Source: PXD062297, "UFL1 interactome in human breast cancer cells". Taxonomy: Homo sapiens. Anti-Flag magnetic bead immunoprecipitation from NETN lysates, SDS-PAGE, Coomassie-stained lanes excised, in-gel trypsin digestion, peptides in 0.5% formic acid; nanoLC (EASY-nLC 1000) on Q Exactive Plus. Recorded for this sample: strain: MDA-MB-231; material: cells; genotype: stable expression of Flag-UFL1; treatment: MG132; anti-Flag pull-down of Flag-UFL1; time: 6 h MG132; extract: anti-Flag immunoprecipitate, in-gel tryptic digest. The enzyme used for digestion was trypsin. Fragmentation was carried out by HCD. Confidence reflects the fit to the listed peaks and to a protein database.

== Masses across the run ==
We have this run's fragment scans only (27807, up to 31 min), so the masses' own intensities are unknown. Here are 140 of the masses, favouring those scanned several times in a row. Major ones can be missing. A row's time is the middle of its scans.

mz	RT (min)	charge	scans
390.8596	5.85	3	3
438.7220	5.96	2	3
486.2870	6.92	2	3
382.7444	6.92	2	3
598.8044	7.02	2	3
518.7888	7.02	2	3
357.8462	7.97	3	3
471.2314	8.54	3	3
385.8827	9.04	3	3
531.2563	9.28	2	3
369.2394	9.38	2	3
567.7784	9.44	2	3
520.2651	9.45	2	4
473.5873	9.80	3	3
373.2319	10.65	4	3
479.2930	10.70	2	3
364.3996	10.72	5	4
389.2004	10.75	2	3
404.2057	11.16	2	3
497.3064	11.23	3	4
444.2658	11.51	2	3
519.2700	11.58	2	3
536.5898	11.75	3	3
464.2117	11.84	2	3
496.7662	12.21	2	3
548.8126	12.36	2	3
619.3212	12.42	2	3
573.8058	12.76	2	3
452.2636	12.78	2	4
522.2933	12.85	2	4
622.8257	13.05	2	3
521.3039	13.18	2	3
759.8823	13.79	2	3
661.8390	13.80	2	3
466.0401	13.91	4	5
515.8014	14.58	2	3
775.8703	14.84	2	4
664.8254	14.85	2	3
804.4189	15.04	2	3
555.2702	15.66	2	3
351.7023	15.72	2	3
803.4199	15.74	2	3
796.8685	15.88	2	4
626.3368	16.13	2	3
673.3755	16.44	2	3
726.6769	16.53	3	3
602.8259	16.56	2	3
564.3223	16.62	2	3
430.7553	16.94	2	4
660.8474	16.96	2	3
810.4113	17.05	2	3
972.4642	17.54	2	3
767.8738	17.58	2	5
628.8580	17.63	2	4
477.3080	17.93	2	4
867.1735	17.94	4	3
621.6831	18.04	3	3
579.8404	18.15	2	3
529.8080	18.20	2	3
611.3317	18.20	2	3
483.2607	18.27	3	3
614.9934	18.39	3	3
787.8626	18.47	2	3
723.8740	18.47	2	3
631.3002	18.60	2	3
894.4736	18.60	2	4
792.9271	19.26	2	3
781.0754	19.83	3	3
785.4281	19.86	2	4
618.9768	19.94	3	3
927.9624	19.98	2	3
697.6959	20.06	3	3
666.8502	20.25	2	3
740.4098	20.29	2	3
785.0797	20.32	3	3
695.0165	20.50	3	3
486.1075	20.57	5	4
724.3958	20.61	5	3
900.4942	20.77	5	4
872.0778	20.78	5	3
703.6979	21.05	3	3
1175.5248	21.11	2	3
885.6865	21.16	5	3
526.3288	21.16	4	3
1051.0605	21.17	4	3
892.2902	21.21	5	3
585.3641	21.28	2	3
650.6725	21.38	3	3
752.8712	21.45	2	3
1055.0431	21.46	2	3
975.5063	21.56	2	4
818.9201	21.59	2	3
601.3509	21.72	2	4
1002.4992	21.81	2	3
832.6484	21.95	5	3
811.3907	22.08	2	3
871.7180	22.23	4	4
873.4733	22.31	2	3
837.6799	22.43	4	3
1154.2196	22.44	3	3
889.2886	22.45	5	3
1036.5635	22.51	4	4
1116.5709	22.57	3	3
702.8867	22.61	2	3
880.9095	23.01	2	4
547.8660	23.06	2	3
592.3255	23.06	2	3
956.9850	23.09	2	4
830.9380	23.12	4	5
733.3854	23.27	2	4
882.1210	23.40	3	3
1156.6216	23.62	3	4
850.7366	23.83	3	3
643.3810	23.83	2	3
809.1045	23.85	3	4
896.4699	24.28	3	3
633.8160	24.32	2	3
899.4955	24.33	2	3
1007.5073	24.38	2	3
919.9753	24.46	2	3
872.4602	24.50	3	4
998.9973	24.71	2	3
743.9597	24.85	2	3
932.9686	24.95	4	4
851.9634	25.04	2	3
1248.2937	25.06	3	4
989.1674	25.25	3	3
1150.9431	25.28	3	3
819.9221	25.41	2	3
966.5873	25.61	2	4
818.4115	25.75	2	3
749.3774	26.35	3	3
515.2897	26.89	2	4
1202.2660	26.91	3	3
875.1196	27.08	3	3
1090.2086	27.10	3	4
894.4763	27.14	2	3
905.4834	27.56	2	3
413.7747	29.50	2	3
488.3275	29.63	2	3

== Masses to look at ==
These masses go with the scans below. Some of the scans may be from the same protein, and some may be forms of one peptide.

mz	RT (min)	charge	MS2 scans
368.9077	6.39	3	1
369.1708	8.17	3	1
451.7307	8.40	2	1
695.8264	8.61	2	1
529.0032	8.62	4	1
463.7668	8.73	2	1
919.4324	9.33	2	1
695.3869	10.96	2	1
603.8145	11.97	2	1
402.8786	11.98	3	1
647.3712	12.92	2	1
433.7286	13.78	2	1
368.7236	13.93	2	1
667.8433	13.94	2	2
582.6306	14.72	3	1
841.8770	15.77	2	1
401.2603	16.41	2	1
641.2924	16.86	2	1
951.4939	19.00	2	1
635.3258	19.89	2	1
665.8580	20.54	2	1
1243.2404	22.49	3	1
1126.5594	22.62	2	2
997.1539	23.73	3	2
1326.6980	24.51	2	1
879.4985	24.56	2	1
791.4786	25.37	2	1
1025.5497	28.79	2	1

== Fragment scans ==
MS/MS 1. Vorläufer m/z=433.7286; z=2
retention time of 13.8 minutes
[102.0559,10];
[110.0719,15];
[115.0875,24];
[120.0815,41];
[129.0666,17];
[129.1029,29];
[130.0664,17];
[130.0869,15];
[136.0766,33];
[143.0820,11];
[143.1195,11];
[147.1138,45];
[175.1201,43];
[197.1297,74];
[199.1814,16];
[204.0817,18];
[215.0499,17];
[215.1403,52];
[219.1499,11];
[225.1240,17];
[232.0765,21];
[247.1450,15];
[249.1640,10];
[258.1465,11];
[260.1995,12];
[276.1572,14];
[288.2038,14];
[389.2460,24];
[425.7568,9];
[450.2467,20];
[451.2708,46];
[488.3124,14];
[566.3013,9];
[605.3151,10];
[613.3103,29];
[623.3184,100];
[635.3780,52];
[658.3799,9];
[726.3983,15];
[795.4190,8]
Candidate: AC[Carbamidomethyl]FVLEK
Reliability: high
Source protein: Melanoma-associated antigen D1 (MAGED1, Q9Y5V3)
What each peak is: {"147.1138": "y1", "276.1572": "y2", "389.2460": "y3", "488.3124": "y4", "635.3780": "y5", "795.4190": "y6", "232.0765": "b2", "129.1029": "y1-H2O", "130.0869": "y1-NH3", "258.1465": "y2-H2O", "204.0817": "a2", "102.0559": "Imm-E", "120.0815": "Imm-F"}

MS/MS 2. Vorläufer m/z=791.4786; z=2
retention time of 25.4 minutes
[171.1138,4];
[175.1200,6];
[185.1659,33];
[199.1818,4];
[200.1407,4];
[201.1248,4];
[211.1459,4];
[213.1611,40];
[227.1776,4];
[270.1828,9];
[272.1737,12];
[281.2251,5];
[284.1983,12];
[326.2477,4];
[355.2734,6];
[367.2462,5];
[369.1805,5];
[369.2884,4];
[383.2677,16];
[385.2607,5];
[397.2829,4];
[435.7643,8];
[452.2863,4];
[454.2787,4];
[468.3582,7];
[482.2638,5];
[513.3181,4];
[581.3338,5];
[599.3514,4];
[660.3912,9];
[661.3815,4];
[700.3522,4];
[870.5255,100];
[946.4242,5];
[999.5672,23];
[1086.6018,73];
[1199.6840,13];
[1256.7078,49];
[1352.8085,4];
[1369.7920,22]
Candidate: VLLGLSEPIFQLPR
Reliability: high
Source protein: Mitofusin-1 (MFN1, Q8IWA4)
What each peak is: {"175.1200": "y1", "272.1737": "y2", "385.2607": "y3", "513.3181": "y4", "660.3912": "y5", "870.5255": "y7", "435.7643": "y7²⁺", "999.5672": "y8", "1086.6018": "y9", "1199.6840": "y10", "1256.7078": "y11", "1369.7920": "y12", "213.1611": "b2", "326.2477": "b3", "383.2677": "b4", "367.2462": "y3-H2O", "185.1659": "a2", "355.2734": "a4", "171.1138": "int LG", "199.1818": "int LL-CO", "201.1248": "int LS", "211.1459": "int PI", "227.1776": "int LL", "284.1983": "int LLG", "397.2829": "int LLGL"}

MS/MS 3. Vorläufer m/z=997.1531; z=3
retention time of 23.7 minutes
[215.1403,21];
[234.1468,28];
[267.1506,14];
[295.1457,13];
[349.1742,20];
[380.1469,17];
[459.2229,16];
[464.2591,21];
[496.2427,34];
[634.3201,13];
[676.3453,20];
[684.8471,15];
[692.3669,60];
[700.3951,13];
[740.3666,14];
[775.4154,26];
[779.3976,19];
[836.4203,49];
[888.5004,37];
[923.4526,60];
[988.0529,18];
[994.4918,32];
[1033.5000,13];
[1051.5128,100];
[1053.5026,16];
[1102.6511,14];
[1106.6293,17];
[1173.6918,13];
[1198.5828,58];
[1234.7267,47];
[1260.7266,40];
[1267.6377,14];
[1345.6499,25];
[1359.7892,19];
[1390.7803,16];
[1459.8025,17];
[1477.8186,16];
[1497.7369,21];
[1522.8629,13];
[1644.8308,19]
Candidate: IVHNPDVITYDTEFFFGASGSPVFDSK
Reliability: high
Source protein: Serine protease FAM111A (FAM111A, Q96PZ2)
What each peak is: {"234.1468": "y2", "349.1742": "y3", "496.2427": "y4", "692.3669": "y6", "779.3976": "y7", "836.4203": "y8", "923.4526": "y9", "994.4918": "y10", "1051.5128": "y11", "1198.5828": "y12", "1345.6499": "y13", "676.3453": "b6", "775.4154": "b7", "888.5004": "b8", "1267.6377": "b11", "634.3201": "b11²⁺", "684.8471": "b12²⁺", "1497.7369": "b13", "1033.5000": "y11-H2O", "740.3666": "b13-H2O²⁺", "215.1403": "int IT", "267.1506": "int FF-CO", "295.1457": "int FF", "380.1469": "int TYD"}

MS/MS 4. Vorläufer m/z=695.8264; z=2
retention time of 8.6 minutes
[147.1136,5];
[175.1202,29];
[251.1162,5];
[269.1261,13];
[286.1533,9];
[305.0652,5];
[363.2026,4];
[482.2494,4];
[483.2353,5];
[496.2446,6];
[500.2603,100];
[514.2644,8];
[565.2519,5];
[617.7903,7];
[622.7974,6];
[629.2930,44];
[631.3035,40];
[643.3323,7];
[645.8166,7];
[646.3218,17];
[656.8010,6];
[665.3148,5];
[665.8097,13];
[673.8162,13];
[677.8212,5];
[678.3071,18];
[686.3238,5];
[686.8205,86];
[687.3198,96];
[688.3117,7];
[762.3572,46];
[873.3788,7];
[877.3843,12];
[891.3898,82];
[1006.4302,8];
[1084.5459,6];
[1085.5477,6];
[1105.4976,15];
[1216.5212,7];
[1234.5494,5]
Candidate: ERVEDFDHTSR
Reliability: high
Source protein: OTU domain-containing protein 4 (OTUD4, Q01804)
What each peak is: {"175.1202": "y1", "363.2026": "y3", "500.2603": "y4", "762.3572": "y6", "877.3843": "y7", "1006.4302": "y8", "1105.4976": "y9", "631.3035": "y10²⁺", "286.1533": "b2", "514.2644": "b4", "629.2930": "b5", "891.3898": "b7", "565.2519": "b9²⁺", "1216.5212": "b10", "482.2494": "y4-H2O", "483.2353": "y4-NH3", "269.1261": "b2-NH3", "873.3788": "b7-H2O", "686.8205": "precursor-H2O²⁺", "687.3198": "precursor-H2O²⁺ iso1"}

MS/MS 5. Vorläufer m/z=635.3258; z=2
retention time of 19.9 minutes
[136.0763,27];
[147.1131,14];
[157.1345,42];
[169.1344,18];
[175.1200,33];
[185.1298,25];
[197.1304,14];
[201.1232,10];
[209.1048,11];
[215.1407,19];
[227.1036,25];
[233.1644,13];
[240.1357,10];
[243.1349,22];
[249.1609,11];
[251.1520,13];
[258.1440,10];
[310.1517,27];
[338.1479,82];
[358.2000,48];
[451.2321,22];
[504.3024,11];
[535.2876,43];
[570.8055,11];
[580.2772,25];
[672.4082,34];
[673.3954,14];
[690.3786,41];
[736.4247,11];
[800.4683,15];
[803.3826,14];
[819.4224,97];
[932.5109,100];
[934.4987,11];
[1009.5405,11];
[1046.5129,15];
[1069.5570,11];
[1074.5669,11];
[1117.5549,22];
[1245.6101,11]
Candidate: unknown

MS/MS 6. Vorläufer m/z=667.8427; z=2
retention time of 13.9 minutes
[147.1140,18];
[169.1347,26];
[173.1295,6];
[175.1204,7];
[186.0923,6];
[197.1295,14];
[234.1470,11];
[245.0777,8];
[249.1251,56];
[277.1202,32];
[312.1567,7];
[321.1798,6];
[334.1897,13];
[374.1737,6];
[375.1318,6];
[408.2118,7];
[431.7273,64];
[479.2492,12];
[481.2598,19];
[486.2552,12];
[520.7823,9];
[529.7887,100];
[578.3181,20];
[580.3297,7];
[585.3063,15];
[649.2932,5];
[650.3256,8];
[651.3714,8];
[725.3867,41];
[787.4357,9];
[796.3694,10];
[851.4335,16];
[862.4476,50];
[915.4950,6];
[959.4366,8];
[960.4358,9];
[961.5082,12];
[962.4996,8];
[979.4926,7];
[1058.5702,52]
Candidate: FEPVHFVASSSK
Reliability: high
Source protein: NF-kappa-B-repressing factor (NKRF, O15226)
What each peak is: {"147.1140": "y1", "234.1470": "y2", "321.1798": "y3", "408.2118": "y4", "479.2492": "y5", "578.3181": "y6", "725.3867": "y7", "862.4476": "y8", "431.7273": "y8²⁺", "961.5082": "y9", "481.2598": "y9²⁺", "1058.5702": "y10", "529.7887": "y10²⁺", "277.1202": "b2", "374.1737": "b3", "520.7823": "y10-H2O²⁺", "585.3063": "y11-H2O²⁺", "249.1251": "a2", "169.1347": "int PV-CO", "197.1295": "int PV", "334.1897": "int PVH", "580.3297": "int PVHFV"}

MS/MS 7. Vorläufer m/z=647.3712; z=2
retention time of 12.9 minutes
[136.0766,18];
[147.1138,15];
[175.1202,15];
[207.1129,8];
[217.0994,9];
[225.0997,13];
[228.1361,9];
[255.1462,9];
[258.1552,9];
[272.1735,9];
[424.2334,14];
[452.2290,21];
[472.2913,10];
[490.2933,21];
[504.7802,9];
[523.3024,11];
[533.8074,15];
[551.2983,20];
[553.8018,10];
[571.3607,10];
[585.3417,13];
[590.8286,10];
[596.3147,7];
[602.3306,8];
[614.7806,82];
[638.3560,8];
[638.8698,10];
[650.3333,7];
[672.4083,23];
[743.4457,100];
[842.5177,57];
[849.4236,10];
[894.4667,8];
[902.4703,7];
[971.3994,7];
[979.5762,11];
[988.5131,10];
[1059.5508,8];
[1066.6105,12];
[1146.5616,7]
Candidate: not identified

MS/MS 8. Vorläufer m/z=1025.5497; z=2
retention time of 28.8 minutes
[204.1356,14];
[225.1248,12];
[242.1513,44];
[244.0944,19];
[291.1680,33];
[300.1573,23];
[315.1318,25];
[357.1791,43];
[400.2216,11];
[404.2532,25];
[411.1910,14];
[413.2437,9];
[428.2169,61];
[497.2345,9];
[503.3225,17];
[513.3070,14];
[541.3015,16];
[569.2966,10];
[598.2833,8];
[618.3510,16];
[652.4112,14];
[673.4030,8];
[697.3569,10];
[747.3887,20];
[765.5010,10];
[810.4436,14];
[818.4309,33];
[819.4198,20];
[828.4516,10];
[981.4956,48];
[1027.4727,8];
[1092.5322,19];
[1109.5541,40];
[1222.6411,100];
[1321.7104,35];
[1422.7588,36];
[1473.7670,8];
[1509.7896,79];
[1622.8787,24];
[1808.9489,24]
Candidate: IQDALSTVLQYAEDVLSGK
Reliability: high
Source protein: Eukaryotic translation initiation factor 3 subunit F (EIF3F, O00303)
What each peak is: {"204.1356": "y2", "291.1680": "y3", "404.2532": "y4", "503.3225": "y5", "618.3510": "y6", "747.3887": "y7", "818.4309": "y8", "981.4956": "y9", "1109.5541": "y10", "1222.6411": "y11", "1321.7104": "y12", "1422.7588": "y13", "1509.7896": "y14", "1622.8787": "y15", "1808.9489": "y17", "242.1513": "b2", "357.1791": "b3", "428.2169": "b4", "541.3015": "b5", "828.4516": "b8", "1092.5322": "y10-NH3", "225.1248": "b2-NH3", "411.1910": "b4-NH3", "810.4436": "b8-H2O", "400.2216": "a4", "513.3070": "a5", "244.0944": "int QD", "300.1573": "int DAL", "315.1318": "int QDA"}

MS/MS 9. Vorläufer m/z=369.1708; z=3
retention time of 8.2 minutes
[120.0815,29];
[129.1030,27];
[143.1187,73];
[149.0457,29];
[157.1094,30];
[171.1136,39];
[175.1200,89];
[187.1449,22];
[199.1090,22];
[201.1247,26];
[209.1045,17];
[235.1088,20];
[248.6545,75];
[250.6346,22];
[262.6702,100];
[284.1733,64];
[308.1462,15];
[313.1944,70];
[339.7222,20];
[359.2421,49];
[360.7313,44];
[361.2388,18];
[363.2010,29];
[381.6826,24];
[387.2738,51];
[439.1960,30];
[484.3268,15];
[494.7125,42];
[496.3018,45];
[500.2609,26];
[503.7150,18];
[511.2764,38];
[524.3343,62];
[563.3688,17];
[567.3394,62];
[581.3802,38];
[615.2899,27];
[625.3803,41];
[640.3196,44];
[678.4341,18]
Against scan 4, the neutral mass is about 285.15 Da lighter. Recurring here: scan 4's y1, y3 and y4.
Candidate: VEDFDHTSR
Reliability: high
Source protein: OTU domain-containing protein 4 (OTUD4, Q01804)
What each peak is: {"175.1200": "y1", "363.2010": "y3", "500.2609": "y4", "250.6346": "y4²⁺", "615.2899": "y5", "308.1462": "y5²⁺", "381.6826": "y6²⁺", "439.1960": "y7²⁺", "503.7150": "y8²⁺", "157.1094": "y1-H2O", "494.7125": "y8-H2O²⁺", "201.1247": "a2", "120.0815": "Imm-F"}

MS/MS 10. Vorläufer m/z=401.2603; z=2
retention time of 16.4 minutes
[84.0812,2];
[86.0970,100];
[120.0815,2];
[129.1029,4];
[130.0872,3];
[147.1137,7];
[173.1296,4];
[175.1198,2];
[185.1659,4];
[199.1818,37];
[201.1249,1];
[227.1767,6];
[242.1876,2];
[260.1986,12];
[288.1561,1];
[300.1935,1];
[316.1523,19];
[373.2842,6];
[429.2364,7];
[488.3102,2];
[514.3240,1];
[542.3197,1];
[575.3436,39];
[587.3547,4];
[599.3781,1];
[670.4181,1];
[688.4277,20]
Candidate: ISLDILK
Reliability: low
Other possibilities: LSLDLLK (low)
Source protein: Caprin-2 (CAPRIN2, Q6IMN6) (or a close relative)
What each peak is for the leading candidate: {"147.1137": "y1", "260.1986": "y2", "373.2842": "y3", "488.3102": "y4", "688.4277": "y6", "201.1249": "b2", "429.2364": "b4", "542.3197": "b5", "129.1029": "y1-H2O", "130.0872": "y1-NH3", "242.1876": "y2-H2O", "670.4181": "y6-H2O", "173.1296": "a2", "514.3240": "a5", "199.1818": "int IL-CO", "227.1767": "int IL", "316.1523": "int SLD", "84.0812": "Imm-K-NH3", "86.0970": "Imm-L/I"}

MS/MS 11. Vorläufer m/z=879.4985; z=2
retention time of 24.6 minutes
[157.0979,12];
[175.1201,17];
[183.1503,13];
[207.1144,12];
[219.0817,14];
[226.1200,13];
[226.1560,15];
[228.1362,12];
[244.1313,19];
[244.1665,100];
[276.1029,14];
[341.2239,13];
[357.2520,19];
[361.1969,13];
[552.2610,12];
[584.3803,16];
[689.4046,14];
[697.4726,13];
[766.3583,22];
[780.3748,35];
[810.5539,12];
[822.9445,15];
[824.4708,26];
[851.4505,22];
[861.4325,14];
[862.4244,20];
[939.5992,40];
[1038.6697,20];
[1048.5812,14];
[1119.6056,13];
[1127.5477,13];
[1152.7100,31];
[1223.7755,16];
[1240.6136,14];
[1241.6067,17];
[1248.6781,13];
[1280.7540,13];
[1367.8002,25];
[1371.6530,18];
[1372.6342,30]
Candidate: VGSFSQNVELLNLLPK
Reliability: high
Source protein: Caspase-2 (CASP2, P42575)
What each peak is: {"244.1665": "y2", "357.2520": "y3", "584.3803": "y5", "697.4726": "y6", "810.5539": "y7", "939.5992": "y8", "1038.6697": "y9", "1152.7100": "y10", "1280.7540": "y11", "1367.8002": "y12", "157.0979": "b2", "244.1313": "b3", "226.1560": "y2-H2O", "226.1200": "b3-H2O", "228.1362": "int LN", "341.2239": "int LLN"}

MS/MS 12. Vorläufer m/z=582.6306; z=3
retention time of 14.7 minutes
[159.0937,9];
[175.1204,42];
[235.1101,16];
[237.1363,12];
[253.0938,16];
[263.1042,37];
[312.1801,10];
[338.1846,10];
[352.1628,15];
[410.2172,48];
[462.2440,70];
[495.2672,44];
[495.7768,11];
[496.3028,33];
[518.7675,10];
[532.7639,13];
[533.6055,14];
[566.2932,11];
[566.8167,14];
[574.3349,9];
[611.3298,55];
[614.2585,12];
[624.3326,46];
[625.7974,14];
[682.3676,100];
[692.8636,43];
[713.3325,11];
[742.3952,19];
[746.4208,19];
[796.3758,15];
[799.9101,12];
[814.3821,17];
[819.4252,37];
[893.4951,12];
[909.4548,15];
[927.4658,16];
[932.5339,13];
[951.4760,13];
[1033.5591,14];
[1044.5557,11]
Candidate: FDVHDVTLHADAIHR
Reliability: high
Source protein: Elongation factor 2 (EEF2, P13639)
What each peak is: {"175.1204": "y1", "312.1801": "y2", "496.3028": "y4", "611.3298": "y5", "682.3676": "y6", "819.4252": "y7", "410.2172": "y7²⁺", "1033.5591": "y9", "566.8167": "y10²⁺", "624.3326": "y11²⁺", "692.8636": "y12²⁺", "462.2440": "y12³⁺", "742.3952": "y13²⁺", "495.2672": "y13³⁺", "799.9101": "y14²⁺", "533.6055": "y14³⁺", "263.1042": "b2", "614.2585": "b5", "713.3325": "b6", "814.3821": "b7", "927.4658": "b8", "532.7639": "b9²⁺", "625.7974": "b11²⁺", "796.3758": "b7-H2O", "909.4548": "b8-H2O", "235.1101": "a2", "237.1363": "int VH", "253.0938": "int HD", "352.1628": "int DVH"}

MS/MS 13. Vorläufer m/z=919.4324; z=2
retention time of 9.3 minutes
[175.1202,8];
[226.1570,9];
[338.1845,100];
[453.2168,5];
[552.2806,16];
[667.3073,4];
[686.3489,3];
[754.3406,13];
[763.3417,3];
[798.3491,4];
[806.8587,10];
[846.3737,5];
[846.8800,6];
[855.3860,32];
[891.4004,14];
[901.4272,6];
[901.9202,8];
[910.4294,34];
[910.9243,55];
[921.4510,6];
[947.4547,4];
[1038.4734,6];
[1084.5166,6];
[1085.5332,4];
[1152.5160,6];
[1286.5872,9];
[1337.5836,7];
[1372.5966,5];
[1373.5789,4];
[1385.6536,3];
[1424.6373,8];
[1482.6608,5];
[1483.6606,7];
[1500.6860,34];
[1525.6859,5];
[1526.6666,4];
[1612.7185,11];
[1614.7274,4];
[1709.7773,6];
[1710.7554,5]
Candidate: KPSTSGQNFHSDVDYR
Reliability: high
Source protein: OTU domain-containing protein 4 (OTUD4, Q01804)
What each peak is: {"175.1202": "y1", "338.1845": "y2", "453.2168": "y3", "552.2806": "y4", "667.3073": "y5", "754.3406": "y6", "891.4004": "y7", "1038.4734": "y8", "1152.5160": "y9", "1337.5836": "y11", "1424.6373": "y12", "1525.6859": "y13", "763.3417": "y13²⁺", "1612.7185": "y14", "806.8587": "y14²⁺", "1709.7773": "y15", "855.3860": "y15²⁺", "226.1570": "b2", "686.3489": "b7", "947.4547": "b9", "1084.5166": "b10", "1286.5872": "b12", "1385.6536": "b13", "1500.6860": "b14", "798.3491": "y14-NH3²⁺", "846.3737": "y15-H2O²⁺", "846.8800": "y15-NH3²⁺", "1482.6608": "b14-H2O", "1483.6606": "b14-NH3", "910.4294": "precursor-H2O²⁺", "910.9243": "precursor-NH3²⁺"}

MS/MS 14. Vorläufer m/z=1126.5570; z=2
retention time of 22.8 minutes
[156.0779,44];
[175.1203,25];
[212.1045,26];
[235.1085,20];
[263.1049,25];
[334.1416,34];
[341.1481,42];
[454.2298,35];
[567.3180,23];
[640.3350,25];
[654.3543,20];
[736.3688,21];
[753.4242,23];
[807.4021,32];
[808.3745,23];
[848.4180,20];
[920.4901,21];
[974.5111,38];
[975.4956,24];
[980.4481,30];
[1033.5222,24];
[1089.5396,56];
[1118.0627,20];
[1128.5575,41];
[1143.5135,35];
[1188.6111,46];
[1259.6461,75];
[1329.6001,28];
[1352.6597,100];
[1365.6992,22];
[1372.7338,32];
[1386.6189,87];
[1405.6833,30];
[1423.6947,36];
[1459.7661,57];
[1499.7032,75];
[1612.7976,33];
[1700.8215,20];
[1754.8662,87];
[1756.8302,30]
Candidate: VSPNELILGWYATGHDITEH
Reliability: fairly high
Source protein: Eukaryotic translation initiation factor 3 subunit F (EIF3F, O00303)
What each peak is: {"156.0779": "y1", "808.3745": "y7", "980.4481": "y9", "1143.5135": "y10", "1329.6001": "y11", "1386.6189": "y12", "1499.7032": "y13", "1612.7976": "y14", "1033.5222": "y18²⁺", "640.3350": "b6", "753.4242": "b7", "975.4956": "b18-H2O²⁺", "1118.0627": "precursor-NH3²⁺", "341.1481": "int PNE", "454.2298": "int PNEL", "567.3180": "int PNELI"}

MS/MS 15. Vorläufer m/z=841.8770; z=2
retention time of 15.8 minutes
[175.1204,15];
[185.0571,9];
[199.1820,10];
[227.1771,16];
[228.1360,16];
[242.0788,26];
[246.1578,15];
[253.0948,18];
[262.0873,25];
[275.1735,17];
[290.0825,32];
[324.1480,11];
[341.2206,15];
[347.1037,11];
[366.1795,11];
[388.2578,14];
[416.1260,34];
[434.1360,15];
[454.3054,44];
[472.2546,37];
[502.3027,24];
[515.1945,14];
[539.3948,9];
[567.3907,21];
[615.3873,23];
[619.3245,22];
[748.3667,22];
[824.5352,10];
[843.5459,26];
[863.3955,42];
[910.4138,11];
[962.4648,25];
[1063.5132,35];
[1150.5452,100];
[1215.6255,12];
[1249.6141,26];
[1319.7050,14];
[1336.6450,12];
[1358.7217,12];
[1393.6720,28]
Candidate: no reliable match

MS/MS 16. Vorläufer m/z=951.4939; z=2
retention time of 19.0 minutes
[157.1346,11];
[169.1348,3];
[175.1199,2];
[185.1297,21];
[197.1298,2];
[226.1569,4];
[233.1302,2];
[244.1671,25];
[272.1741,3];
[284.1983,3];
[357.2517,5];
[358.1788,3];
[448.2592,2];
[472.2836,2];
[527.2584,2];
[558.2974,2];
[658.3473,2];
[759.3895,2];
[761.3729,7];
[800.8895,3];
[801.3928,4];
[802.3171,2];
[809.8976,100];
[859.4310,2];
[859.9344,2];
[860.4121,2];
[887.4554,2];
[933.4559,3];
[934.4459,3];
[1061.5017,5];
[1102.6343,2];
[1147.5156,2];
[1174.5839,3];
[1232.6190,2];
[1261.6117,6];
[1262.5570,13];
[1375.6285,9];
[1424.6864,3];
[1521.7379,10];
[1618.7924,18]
Candidate: AIVPPYSLC[Propionamide]QTGEDLPK
Reliability: fairly high
Source protein: OTU domain-containing protein 4 (OTUD4, Q01804)
What each peak is: {"244.1671": "y2", "357.2517": "y3", "472.2836": "y4", "658.3473": "y6", "759.3895": "y7", "887.4554": "y8", "1061.5017": "y9", "1174.5839": "y10", "1261.6117": "y11", "1424.6864": "y12", "1521.7379": "y13", "761.3729": "y13²⁺", "1618.7924": "y14", "809.8976": "y14²⁺", "859.4310": "y15²⁺", "185.1297": "b2", "284.1983": "b3", "226.1569": "y2-H2O", "800.8895": "y14-H2O²⁺", "801.3928": "y14-NH3²⁺", "157.1346": "a2", "169.1348": "int VP-CO", "197.1298": "int VP", "358.1788": "int PPY", "558.2974": "int PPYSL", "859.9344": "y15²⁺ iso1"}

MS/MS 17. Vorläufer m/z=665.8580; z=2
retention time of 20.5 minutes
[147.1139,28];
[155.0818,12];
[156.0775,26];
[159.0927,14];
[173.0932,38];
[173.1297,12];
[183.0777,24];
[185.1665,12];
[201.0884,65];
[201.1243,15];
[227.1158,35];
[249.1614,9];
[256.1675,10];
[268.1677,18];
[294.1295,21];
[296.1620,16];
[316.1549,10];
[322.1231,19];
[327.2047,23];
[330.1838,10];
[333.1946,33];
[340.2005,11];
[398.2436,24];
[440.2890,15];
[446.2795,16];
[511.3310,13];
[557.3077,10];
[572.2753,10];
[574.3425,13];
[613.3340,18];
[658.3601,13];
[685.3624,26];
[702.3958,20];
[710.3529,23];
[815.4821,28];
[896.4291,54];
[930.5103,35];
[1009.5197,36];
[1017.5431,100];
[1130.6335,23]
Candidate: EAISDLQQLWK
Reliability: high
Source protein: Signal recognition particle subunit SRP72 (SRP72, O76094)
What each peak is: {"147.1139": "y1", "333.1946": "y2", "446.2795": "y3", "574.3425": "y4", "702.3958": "y5", "815.4821": "y6", "930.5103": "y7", "1017.5431": "y8", "1130.6335": "y9", "201.0884": "b2", "557.3077": "y4-NH3", "183.0777": "b2-H2O", "296.1620": "b3-H2O", "173.0932": "a2", "173.1297": "int IS-CO", "201.1243": "int IS", "316.1549": "int ISD", "159.0927": "Imm-W"}

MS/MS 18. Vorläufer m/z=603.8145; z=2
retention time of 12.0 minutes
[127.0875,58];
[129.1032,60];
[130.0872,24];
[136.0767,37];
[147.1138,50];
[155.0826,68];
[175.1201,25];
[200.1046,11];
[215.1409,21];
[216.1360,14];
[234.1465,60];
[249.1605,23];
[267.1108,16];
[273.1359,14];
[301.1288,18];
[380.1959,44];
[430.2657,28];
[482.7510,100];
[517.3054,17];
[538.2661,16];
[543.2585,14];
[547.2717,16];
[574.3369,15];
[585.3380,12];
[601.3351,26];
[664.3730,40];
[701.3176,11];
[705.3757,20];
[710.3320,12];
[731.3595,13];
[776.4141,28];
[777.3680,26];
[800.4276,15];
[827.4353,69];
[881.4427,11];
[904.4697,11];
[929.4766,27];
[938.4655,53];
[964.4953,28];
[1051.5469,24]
Candidate: IEHYFSPVSK
Reliability: high
Source protein: Serine protease FAM111A (FAM111A, Q96PZ2)
What each peak is: {"147.1138": "y1", "234.1465": "y2", "430.2657": "y4", "517.3054": "y5", "664.3730": "y6", "827.4353": "y7", "964.4953": "y8", "482.7510": "y8²⁺", "547.2717": "y9²⁺", "380.1959": "b3", "543.2585": "b4", "777.3680": "b6", "129.1032": "y1-H2O", "130.0872": "y1-NH3", "216.1360": "y2-H2O", "538.2661": "y9-H2O²⁺", "215.1409": "a2", "267.1108": "int EH", "273.1359": "int HY-CO", "301.1288": "int HY", "136.0767": "Imm-Y"}

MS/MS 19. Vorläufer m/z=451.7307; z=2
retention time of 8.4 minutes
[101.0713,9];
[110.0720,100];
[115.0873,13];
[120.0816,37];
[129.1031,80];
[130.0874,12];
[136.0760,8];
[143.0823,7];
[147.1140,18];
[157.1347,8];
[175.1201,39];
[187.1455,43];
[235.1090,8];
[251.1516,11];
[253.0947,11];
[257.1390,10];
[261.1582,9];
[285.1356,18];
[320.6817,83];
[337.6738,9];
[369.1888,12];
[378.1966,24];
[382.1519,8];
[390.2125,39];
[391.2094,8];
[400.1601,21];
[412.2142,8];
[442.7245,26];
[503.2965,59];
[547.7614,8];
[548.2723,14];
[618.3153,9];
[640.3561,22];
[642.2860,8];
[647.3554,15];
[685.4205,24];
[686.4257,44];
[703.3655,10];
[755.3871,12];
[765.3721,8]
Candidate: FDHLTNR
Reliability: high
Source protein: Protein FAM83D (FAM83D, Q9H4H8)
What each peak is: {"175.1201": "y1", "390.2125": "y3", "503.2965": "y4", "640.3561": "y5", "320.6817": "y5²⁺", "755.3871": "y6", "378.1966": "y6²⁺", "400.1601": "b3", "369.1888": "y6-H2O²⁺", "382.1519": "b3-H2O", "235.1090": "a2", "442.7245": "precursor-H2O²⁺", "251.1516": "int HL", "253.0947": "int DH", "110.0720": "Imm-H", "120.0816": "Imm-F"}

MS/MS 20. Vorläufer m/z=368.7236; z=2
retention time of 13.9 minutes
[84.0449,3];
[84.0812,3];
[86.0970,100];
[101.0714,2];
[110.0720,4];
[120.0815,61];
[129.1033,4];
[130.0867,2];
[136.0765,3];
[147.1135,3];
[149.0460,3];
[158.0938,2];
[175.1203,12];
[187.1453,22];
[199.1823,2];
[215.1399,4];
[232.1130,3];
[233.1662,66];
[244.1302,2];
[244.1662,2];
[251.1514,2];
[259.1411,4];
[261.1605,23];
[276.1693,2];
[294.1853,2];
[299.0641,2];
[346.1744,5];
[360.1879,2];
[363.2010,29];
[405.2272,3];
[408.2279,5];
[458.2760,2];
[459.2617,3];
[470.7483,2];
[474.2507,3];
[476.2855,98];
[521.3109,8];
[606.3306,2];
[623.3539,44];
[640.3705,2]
Candidate: LSKFGGK
Reliability: fairly high
Source protein: TBC1 domain family member 2A (TBC1D2, Q9BYX2)
What each peak is: {"147.1135": "y1", "261.1605": "y3", "408.2279": "y4", "623.3539": "y6", "476.2855": "b4", "129.1033": "y1-H2O", "130.0867": "y1-NH3", "244.1302": "y3-NH3", "606.3306": "y6-NH3", "458.2760": "b4-H2O", "459.2617": "b4-NH3", "276.1693": "int KF", "84.0812": "Imm-K-NH3", "86.0970": "Imm-L/I", "120.0815": "Imm-F"}

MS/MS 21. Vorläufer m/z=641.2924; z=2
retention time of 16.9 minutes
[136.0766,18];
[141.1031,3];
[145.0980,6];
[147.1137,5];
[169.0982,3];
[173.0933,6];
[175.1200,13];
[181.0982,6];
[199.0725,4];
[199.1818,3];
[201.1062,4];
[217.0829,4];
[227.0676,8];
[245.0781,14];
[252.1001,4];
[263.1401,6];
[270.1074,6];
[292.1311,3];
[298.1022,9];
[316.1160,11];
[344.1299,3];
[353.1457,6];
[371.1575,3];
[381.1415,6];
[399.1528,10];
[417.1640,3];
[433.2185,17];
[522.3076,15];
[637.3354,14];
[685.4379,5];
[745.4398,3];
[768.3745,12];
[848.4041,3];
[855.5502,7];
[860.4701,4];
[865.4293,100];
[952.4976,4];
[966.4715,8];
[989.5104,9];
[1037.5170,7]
Candidate: EDATPMDAYLR
Reliability: fairly high
Source protein: OTU domain-containing protein 4 (OTUD4, Q01804)
What each peak is: {"175.1200": "y1", "522.3076": "y4", "637.3354": "y5", "768.3745": "y6", "865.4293": "y7", "433.2185": "y7²⁺", "966.4715": "y8", "1037.5170": "y9", "245.0781": "b2", "316.1160": "b3", "417.1640": "b4", "848.4041": "y7-NH3", "227.0676": "b2-H2O", "298.1022": "b3-H2O", "399.1528": "b4-H2O", "217.0829": "a2", "145.0980": "int AT-CO", "173.0933": "int AT", "344.1299": "int PMD", "136.0766": "Imm-Y"}

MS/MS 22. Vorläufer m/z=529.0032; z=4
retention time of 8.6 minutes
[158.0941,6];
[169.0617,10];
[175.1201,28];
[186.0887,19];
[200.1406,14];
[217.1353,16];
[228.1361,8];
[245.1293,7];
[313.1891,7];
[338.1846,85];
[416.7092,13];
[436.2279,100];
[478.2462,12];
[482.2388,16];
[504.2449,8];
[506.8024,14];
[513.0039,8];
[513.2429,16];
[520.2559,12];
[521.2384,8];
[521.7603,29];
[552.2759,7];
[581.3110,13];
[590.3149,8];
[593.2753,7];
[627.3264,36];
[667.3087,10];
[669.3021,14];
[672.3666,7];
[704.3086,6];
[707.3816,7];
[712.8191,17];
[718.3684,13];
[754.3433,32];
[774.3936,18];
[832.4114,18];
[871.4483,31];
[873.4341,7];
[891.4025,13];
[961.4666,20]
Relative to scan 13, the neutral mass is about 275.13 Da heavier. The peaks in common include scan 13's y1, y2, y4, y5, y6 and y7.
Candidate: M[Oxidation]KKPSTSGQNFHSDVDYR
Reliability: high
Source protein: OTU domain-containing protein 4 (OTUD4, Q01804)
What each peak is: {"175.1201": "y1", "338.1846": "y2", "552.2759": "y4", "667.3087": "y5", "754.3433": "y6", "891.4025": "y7", "669.3021": "y11²⁺", "712.8191": "y12²⁺", "521.2384": "b14³⁺", "158.0941": "y1-NH3", "704.3086": "y12-NH3²⁺", "513.0039": "precursor-CH4SO⁴⁺", "313.1891": "int KPS"}

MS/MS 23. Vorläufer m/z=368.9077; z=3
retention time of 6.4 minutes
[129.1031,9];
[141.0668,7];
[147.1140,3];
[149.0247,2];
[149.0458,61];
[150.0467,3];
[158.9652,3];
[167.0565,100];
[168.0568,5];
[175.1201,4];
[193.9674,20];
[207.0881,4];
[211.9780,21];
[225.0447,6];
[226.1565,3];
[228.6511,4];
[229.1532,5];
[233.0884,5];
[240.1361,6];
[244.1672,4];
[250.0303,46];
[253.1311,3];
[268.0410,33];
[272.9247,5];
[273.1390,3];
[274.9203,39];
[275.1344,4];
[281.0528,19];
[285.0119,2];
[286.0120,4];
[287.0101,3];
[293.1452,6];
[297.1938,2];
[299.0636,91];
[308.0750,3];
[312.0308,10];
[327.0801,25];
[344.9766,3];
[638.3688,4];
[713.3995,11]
Candidate: unassigned

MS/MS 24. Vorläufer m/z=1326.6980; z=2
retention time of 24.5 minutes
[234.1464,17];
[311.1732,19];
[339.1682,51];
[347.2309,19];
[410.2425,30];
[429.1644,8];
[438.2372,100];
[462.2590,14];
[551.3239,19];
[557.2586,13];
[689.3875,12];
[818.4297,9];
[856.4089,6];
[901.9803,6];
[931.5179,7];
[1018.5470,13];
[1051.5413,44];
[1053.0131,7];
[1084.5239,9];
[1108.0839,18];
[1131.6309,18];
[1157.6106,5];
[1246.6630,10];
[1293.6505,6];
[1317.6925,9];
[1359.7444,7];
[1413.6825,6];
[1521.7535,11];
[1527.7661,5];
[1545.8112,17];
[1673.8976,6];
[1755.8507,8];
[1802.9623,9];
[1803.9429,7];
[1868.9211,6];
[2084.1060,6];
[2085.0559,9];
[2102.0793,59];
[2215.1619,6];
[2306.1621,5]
Candidate: [Gln->pyro-Glu]-QNIVLPSDEKGELDLSLENLDLSK
Reliability: high
Source protein: OTU domain-containing protein 4 (OTUD4, Q01804)
What each peak is: {"234.1464": "y2", "347.2309": "y3", "462.2590": "y4", "689.3875": "y6", "818.4297": "y7", "931.5179": "y8", "1018.5470": "y9", "1131.6309": "y10", "1246.6630": "y11", "1359.7444": "y12", "1545.8112": "y14", "1673.8976": "y15", "1802.9623": "y16", "901.9803": "y16²⁺", "2102.0793": "y19", "1051.5413": "y19²⁺", "2215.1619": "y20", "1108.0839": "y20²⁺", "1157.6106": "y21²⁺", "339.1682": "b3", "438.2372": "b4", "551.3239": "b5", "1293.6505": "b12", "1521.7535": "b14", "2306.1621": "b21", "2085.0559": "y19-NH3", "311.1732": "a3", "410.2425": "a4", "1317.6925": "precursor-H2O²⁺", "429.1644": "int PSDE", "557.2586": "int PSDEK"}

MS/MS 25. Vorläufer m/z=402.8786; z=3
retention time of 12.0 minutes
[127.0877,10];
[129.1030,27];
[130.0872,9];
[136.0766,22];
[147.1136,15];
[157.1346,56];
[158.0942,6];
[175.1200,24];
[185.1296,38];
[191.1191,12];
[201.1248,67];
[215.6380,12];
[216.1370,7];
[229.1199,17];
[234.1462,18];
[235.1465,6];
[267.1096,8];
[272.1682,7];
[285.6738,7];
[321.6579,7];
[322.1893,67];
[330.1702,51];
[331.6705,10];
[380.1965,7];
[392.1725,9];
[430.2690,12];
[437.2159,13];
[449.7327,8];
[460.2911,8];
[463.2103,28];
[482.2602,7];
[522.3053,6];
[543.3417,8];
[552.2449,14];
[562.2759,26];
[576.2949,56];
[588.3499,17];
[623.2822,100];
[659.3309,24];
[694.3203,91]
The same neutral mass as scan 18, in a different charge state and at about the same time. The peaks in common include scan 18's b3, y1, y2 and y4.
Candidate: IEHYFSPVSK
Reliability: fairly high
Source protein: Serine protease FAM111A (FAM111A, Q96PZ2)
What each peak is: {"147.1136": "y1", "234.1462": "y2", "430.2690": "y4", "215.6380": "y4²⁺", "380.1965": "b3", "129.1030": "y1-H2O", "130.0872": "y1-NH3", "216.1370": "y2-H2O", "136.0766": "Imm-Y"}

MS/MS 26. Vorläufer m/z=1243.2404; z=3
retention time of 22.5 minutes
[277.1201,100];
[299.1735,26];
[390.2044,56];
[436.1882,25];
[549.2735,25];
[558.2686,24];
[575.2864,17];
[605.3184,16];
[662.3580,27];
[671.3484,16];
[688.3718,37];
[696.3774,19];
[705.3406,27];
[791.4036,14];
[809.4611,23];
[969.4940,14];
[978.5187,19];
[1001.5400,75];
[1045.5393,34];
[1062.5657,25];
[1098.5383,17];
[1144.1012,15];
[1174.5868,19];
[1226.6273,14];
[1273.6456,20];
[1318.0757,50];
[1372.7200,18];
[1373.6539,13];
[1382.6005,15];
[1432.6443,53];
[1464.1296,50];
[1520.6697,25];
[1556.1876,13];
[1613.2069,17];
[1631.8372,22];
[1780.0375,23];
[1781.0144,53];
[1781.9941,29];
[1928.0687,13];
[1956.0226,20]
Candidate: FEIINAIYEPTE[Methyl]EEC[Carbamidomethyl]EWKPDEEDEISEELK
Reliability: very low
Other possibilities: FEIINAIYEPTEEEC[Carbamidomethyl]E[Methyl]WKPDEEDEISEELK (very low); FEIINAIYEPTEEE[Methyl]C[Carbamidomethyl]EWKPDEEDEISEELK (very low); FEIINAIYEPTEE[Methyl]EC[Carbamidomethyl]EWKPDEEDEISEELK (very low)
Source protein: Nucleosome assembly protein 1-like 1 (NAP1L1, P55209), if the peptide is right
What each peak is for the leading candidate: {"605.3184": "y5", "1432.6443": "y12", "1318.0757": "y21²⁺", "1382.6005": "y22²⁺", "1464.1296": "y23²⁺", "1520.6697": "y24²⁺", "1556.1876": "y25²⁺", "1613.2069": "y26²⁺", "277.1201": "b2", "390.2044": "b3", "688.3718": "b6", "671.3484": "b6-NH3", "1273.6456": "b11-H2O", "299.1735": "int INA"}

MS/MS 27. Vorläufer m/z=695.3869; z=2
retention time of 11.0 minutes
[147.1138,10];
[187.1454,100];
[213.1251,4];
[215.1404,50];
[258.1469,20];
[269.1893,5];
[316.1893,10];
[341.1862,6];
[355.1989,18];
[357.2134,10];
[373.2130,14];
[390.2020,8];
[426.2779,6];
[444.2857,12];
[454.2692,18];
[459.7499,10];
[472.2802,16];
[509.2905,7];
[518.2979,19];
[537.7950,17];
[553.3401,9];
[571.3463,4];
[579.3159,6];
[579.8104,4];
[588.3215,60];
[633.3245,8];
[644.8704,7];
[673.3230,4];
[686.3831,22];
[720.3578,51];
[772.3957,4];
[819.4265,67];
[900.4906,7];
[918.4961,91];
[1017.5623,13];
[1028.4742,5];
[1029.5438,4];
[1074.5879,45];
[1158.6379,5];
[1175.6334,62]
Candidate: TLGTLKSIGEENK
Reliability: medium
Other possibilities: TLTGLKSIGEENK (very low)
Source protein: Transcription factor E2F8 (E2F8, A0AVK6), if the peptide is right
What each peak is for the leading candidate: {"147.1138": "y1", "390.2020": "y3", "1017.5623": "y9", "509.2905": "y9²⁺", "1175.6334": "y11", "588.3215": "y11²⁺", "644.8704": "y12²⁺", "215.1404": "b2", "373.2130": "b4", "579.3159": "y11-H2O²⁺", "579.8104": "y11-NH3²⁺", "355.1989": "b4-H2O", "187.1454": "a2", "686.3831": "precursor-H2O²⁺", "258.1469": "int SIG"}

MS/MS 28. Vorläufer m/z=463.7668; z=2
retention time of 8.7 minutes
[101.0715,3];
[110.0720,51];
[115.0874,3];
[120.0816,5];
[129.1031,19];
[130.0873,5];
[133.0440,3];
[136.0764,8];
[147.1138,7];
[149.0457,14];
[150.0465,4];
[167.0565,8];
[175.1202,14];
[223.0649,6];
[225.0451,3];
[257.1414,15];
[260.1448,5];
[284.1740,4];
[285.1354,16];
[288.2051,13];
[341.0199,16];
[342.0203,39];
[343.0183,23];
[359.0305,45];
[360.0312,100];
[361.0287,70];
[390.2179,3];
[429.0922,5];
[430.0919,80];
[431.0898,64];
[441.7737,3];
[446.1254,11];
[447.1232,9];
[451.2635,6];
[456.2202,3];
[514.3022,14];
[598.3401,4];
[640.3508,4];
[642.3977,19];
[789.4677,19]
Candidate: HFKPEIR
Reliability: high
Source protein: Periodic tryptophan protein 2 homolog (PWP2, Q15269)
What each peak is: {"175.1202": "y1", "288.2051": "y2", "514.3022": "y4", "642.3977": "y5", "789.4677": "y6", "285.1354": "b2", "257.1414": "a2", "110.0720": "Imm-H", "120.0816": "Imm-F"}

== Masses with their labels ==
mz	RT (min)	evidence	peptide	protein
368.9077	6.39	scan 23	not assigned	-
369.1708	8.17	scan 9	VEDFDHTSR	OTUD4
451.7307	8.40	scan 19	FDHLTNR	FAM83D
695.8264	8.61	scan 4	ERVEDFDHTSR	OTUD4
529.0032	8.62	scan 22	M[Oxidation]KKPSTSGQNFHSDVDYR	OTUD4
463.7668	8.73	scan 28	HFKPEIR	PWP2
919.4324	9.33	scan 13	KPSTSGQNFHSDVDYR	OTUD4
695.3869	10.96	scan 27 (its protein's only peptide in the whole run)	TLGTLKSIGEENK (uncertain)	E2F8, if the peptide is right (rests on one peptide)
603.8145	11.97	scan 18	IEHYFSPVSK	FAM111A
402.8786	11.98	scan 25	IEHYFSPVSK	FAM111A
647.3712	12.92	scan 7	not assigned	-
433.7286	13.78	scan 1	AC[Carbamidomethyl]FVLEK	MAGED1
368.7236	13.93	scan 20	LSKFGGK	TBC1D2
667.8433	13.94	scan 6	FEPVHFVASSSK	NKRF
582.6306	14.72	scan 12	FDVHDVTLHADAIHR	EEF2
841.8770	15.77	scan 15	not assigned	-
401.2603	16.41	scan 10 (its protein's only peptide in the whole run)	ISLDILK (I or L uncertain)	CAPRIN2 (or a close relative) (rests on one peptide)
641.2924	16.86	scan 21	EDATPMDAYLR	OTUD4
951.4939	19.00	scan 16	AIVPPYSLC[Propionamide]QTGEDLPK	OTUD4
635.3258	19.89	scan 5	not assigned	-
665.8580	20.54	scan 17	EAISDLQQLWK	SRP72
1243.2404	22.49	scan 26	FEIINAIYEPTE[Methyl]EEC[Carbamidomethyl]EWKPDEEDEISEELK (only a guess)	NAP1L1, if the peptide is right
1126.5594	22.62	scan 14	VSPNELILGWYATGHDITEH	EIF3F
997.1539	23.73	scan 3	IVHNPDVITYDTEFFFGASGSPVFDSK	FAM111A
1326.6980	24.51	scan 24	[Gln->pyro-Glu]-QNIVLPSDEKGELDLSLENLDLSK	OTUD4
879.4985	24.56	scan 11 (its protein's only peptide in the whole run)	VGSFSQNVELLNLLPK	CASP2 (rests on one peptide)
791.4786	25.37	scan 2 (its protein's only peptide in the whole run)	VLLGLSEPIFQLPR	MFN1 (rests on one peptide)
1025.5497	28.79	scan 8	IQDALSTVLQYAEDVLSGK	EIF3F

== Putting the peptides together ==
- Scans 3, 18 and 25: 2 peptides of Serine protease FAM111A (FAM111A, Q96PZ2). These scans cover residues 21-30 and 523-549 of its 611 residues.
- Scans 4, 9, 13, 16, 21, 22 and 24: 7 peptides of OTU domain-containing protein 4 (OTUD4, Q01804). These scans cover residues 20-30, 345-362, 425-435, 678-694 and 878-901 of its 1114 residues.
- Scans 8 and 14: 2 peptides of Eukaryotic translation initiation factor 3 subunit F (EIF3F, O00303). These scans cover residues 163-182 and 279-297 of its 357 residues.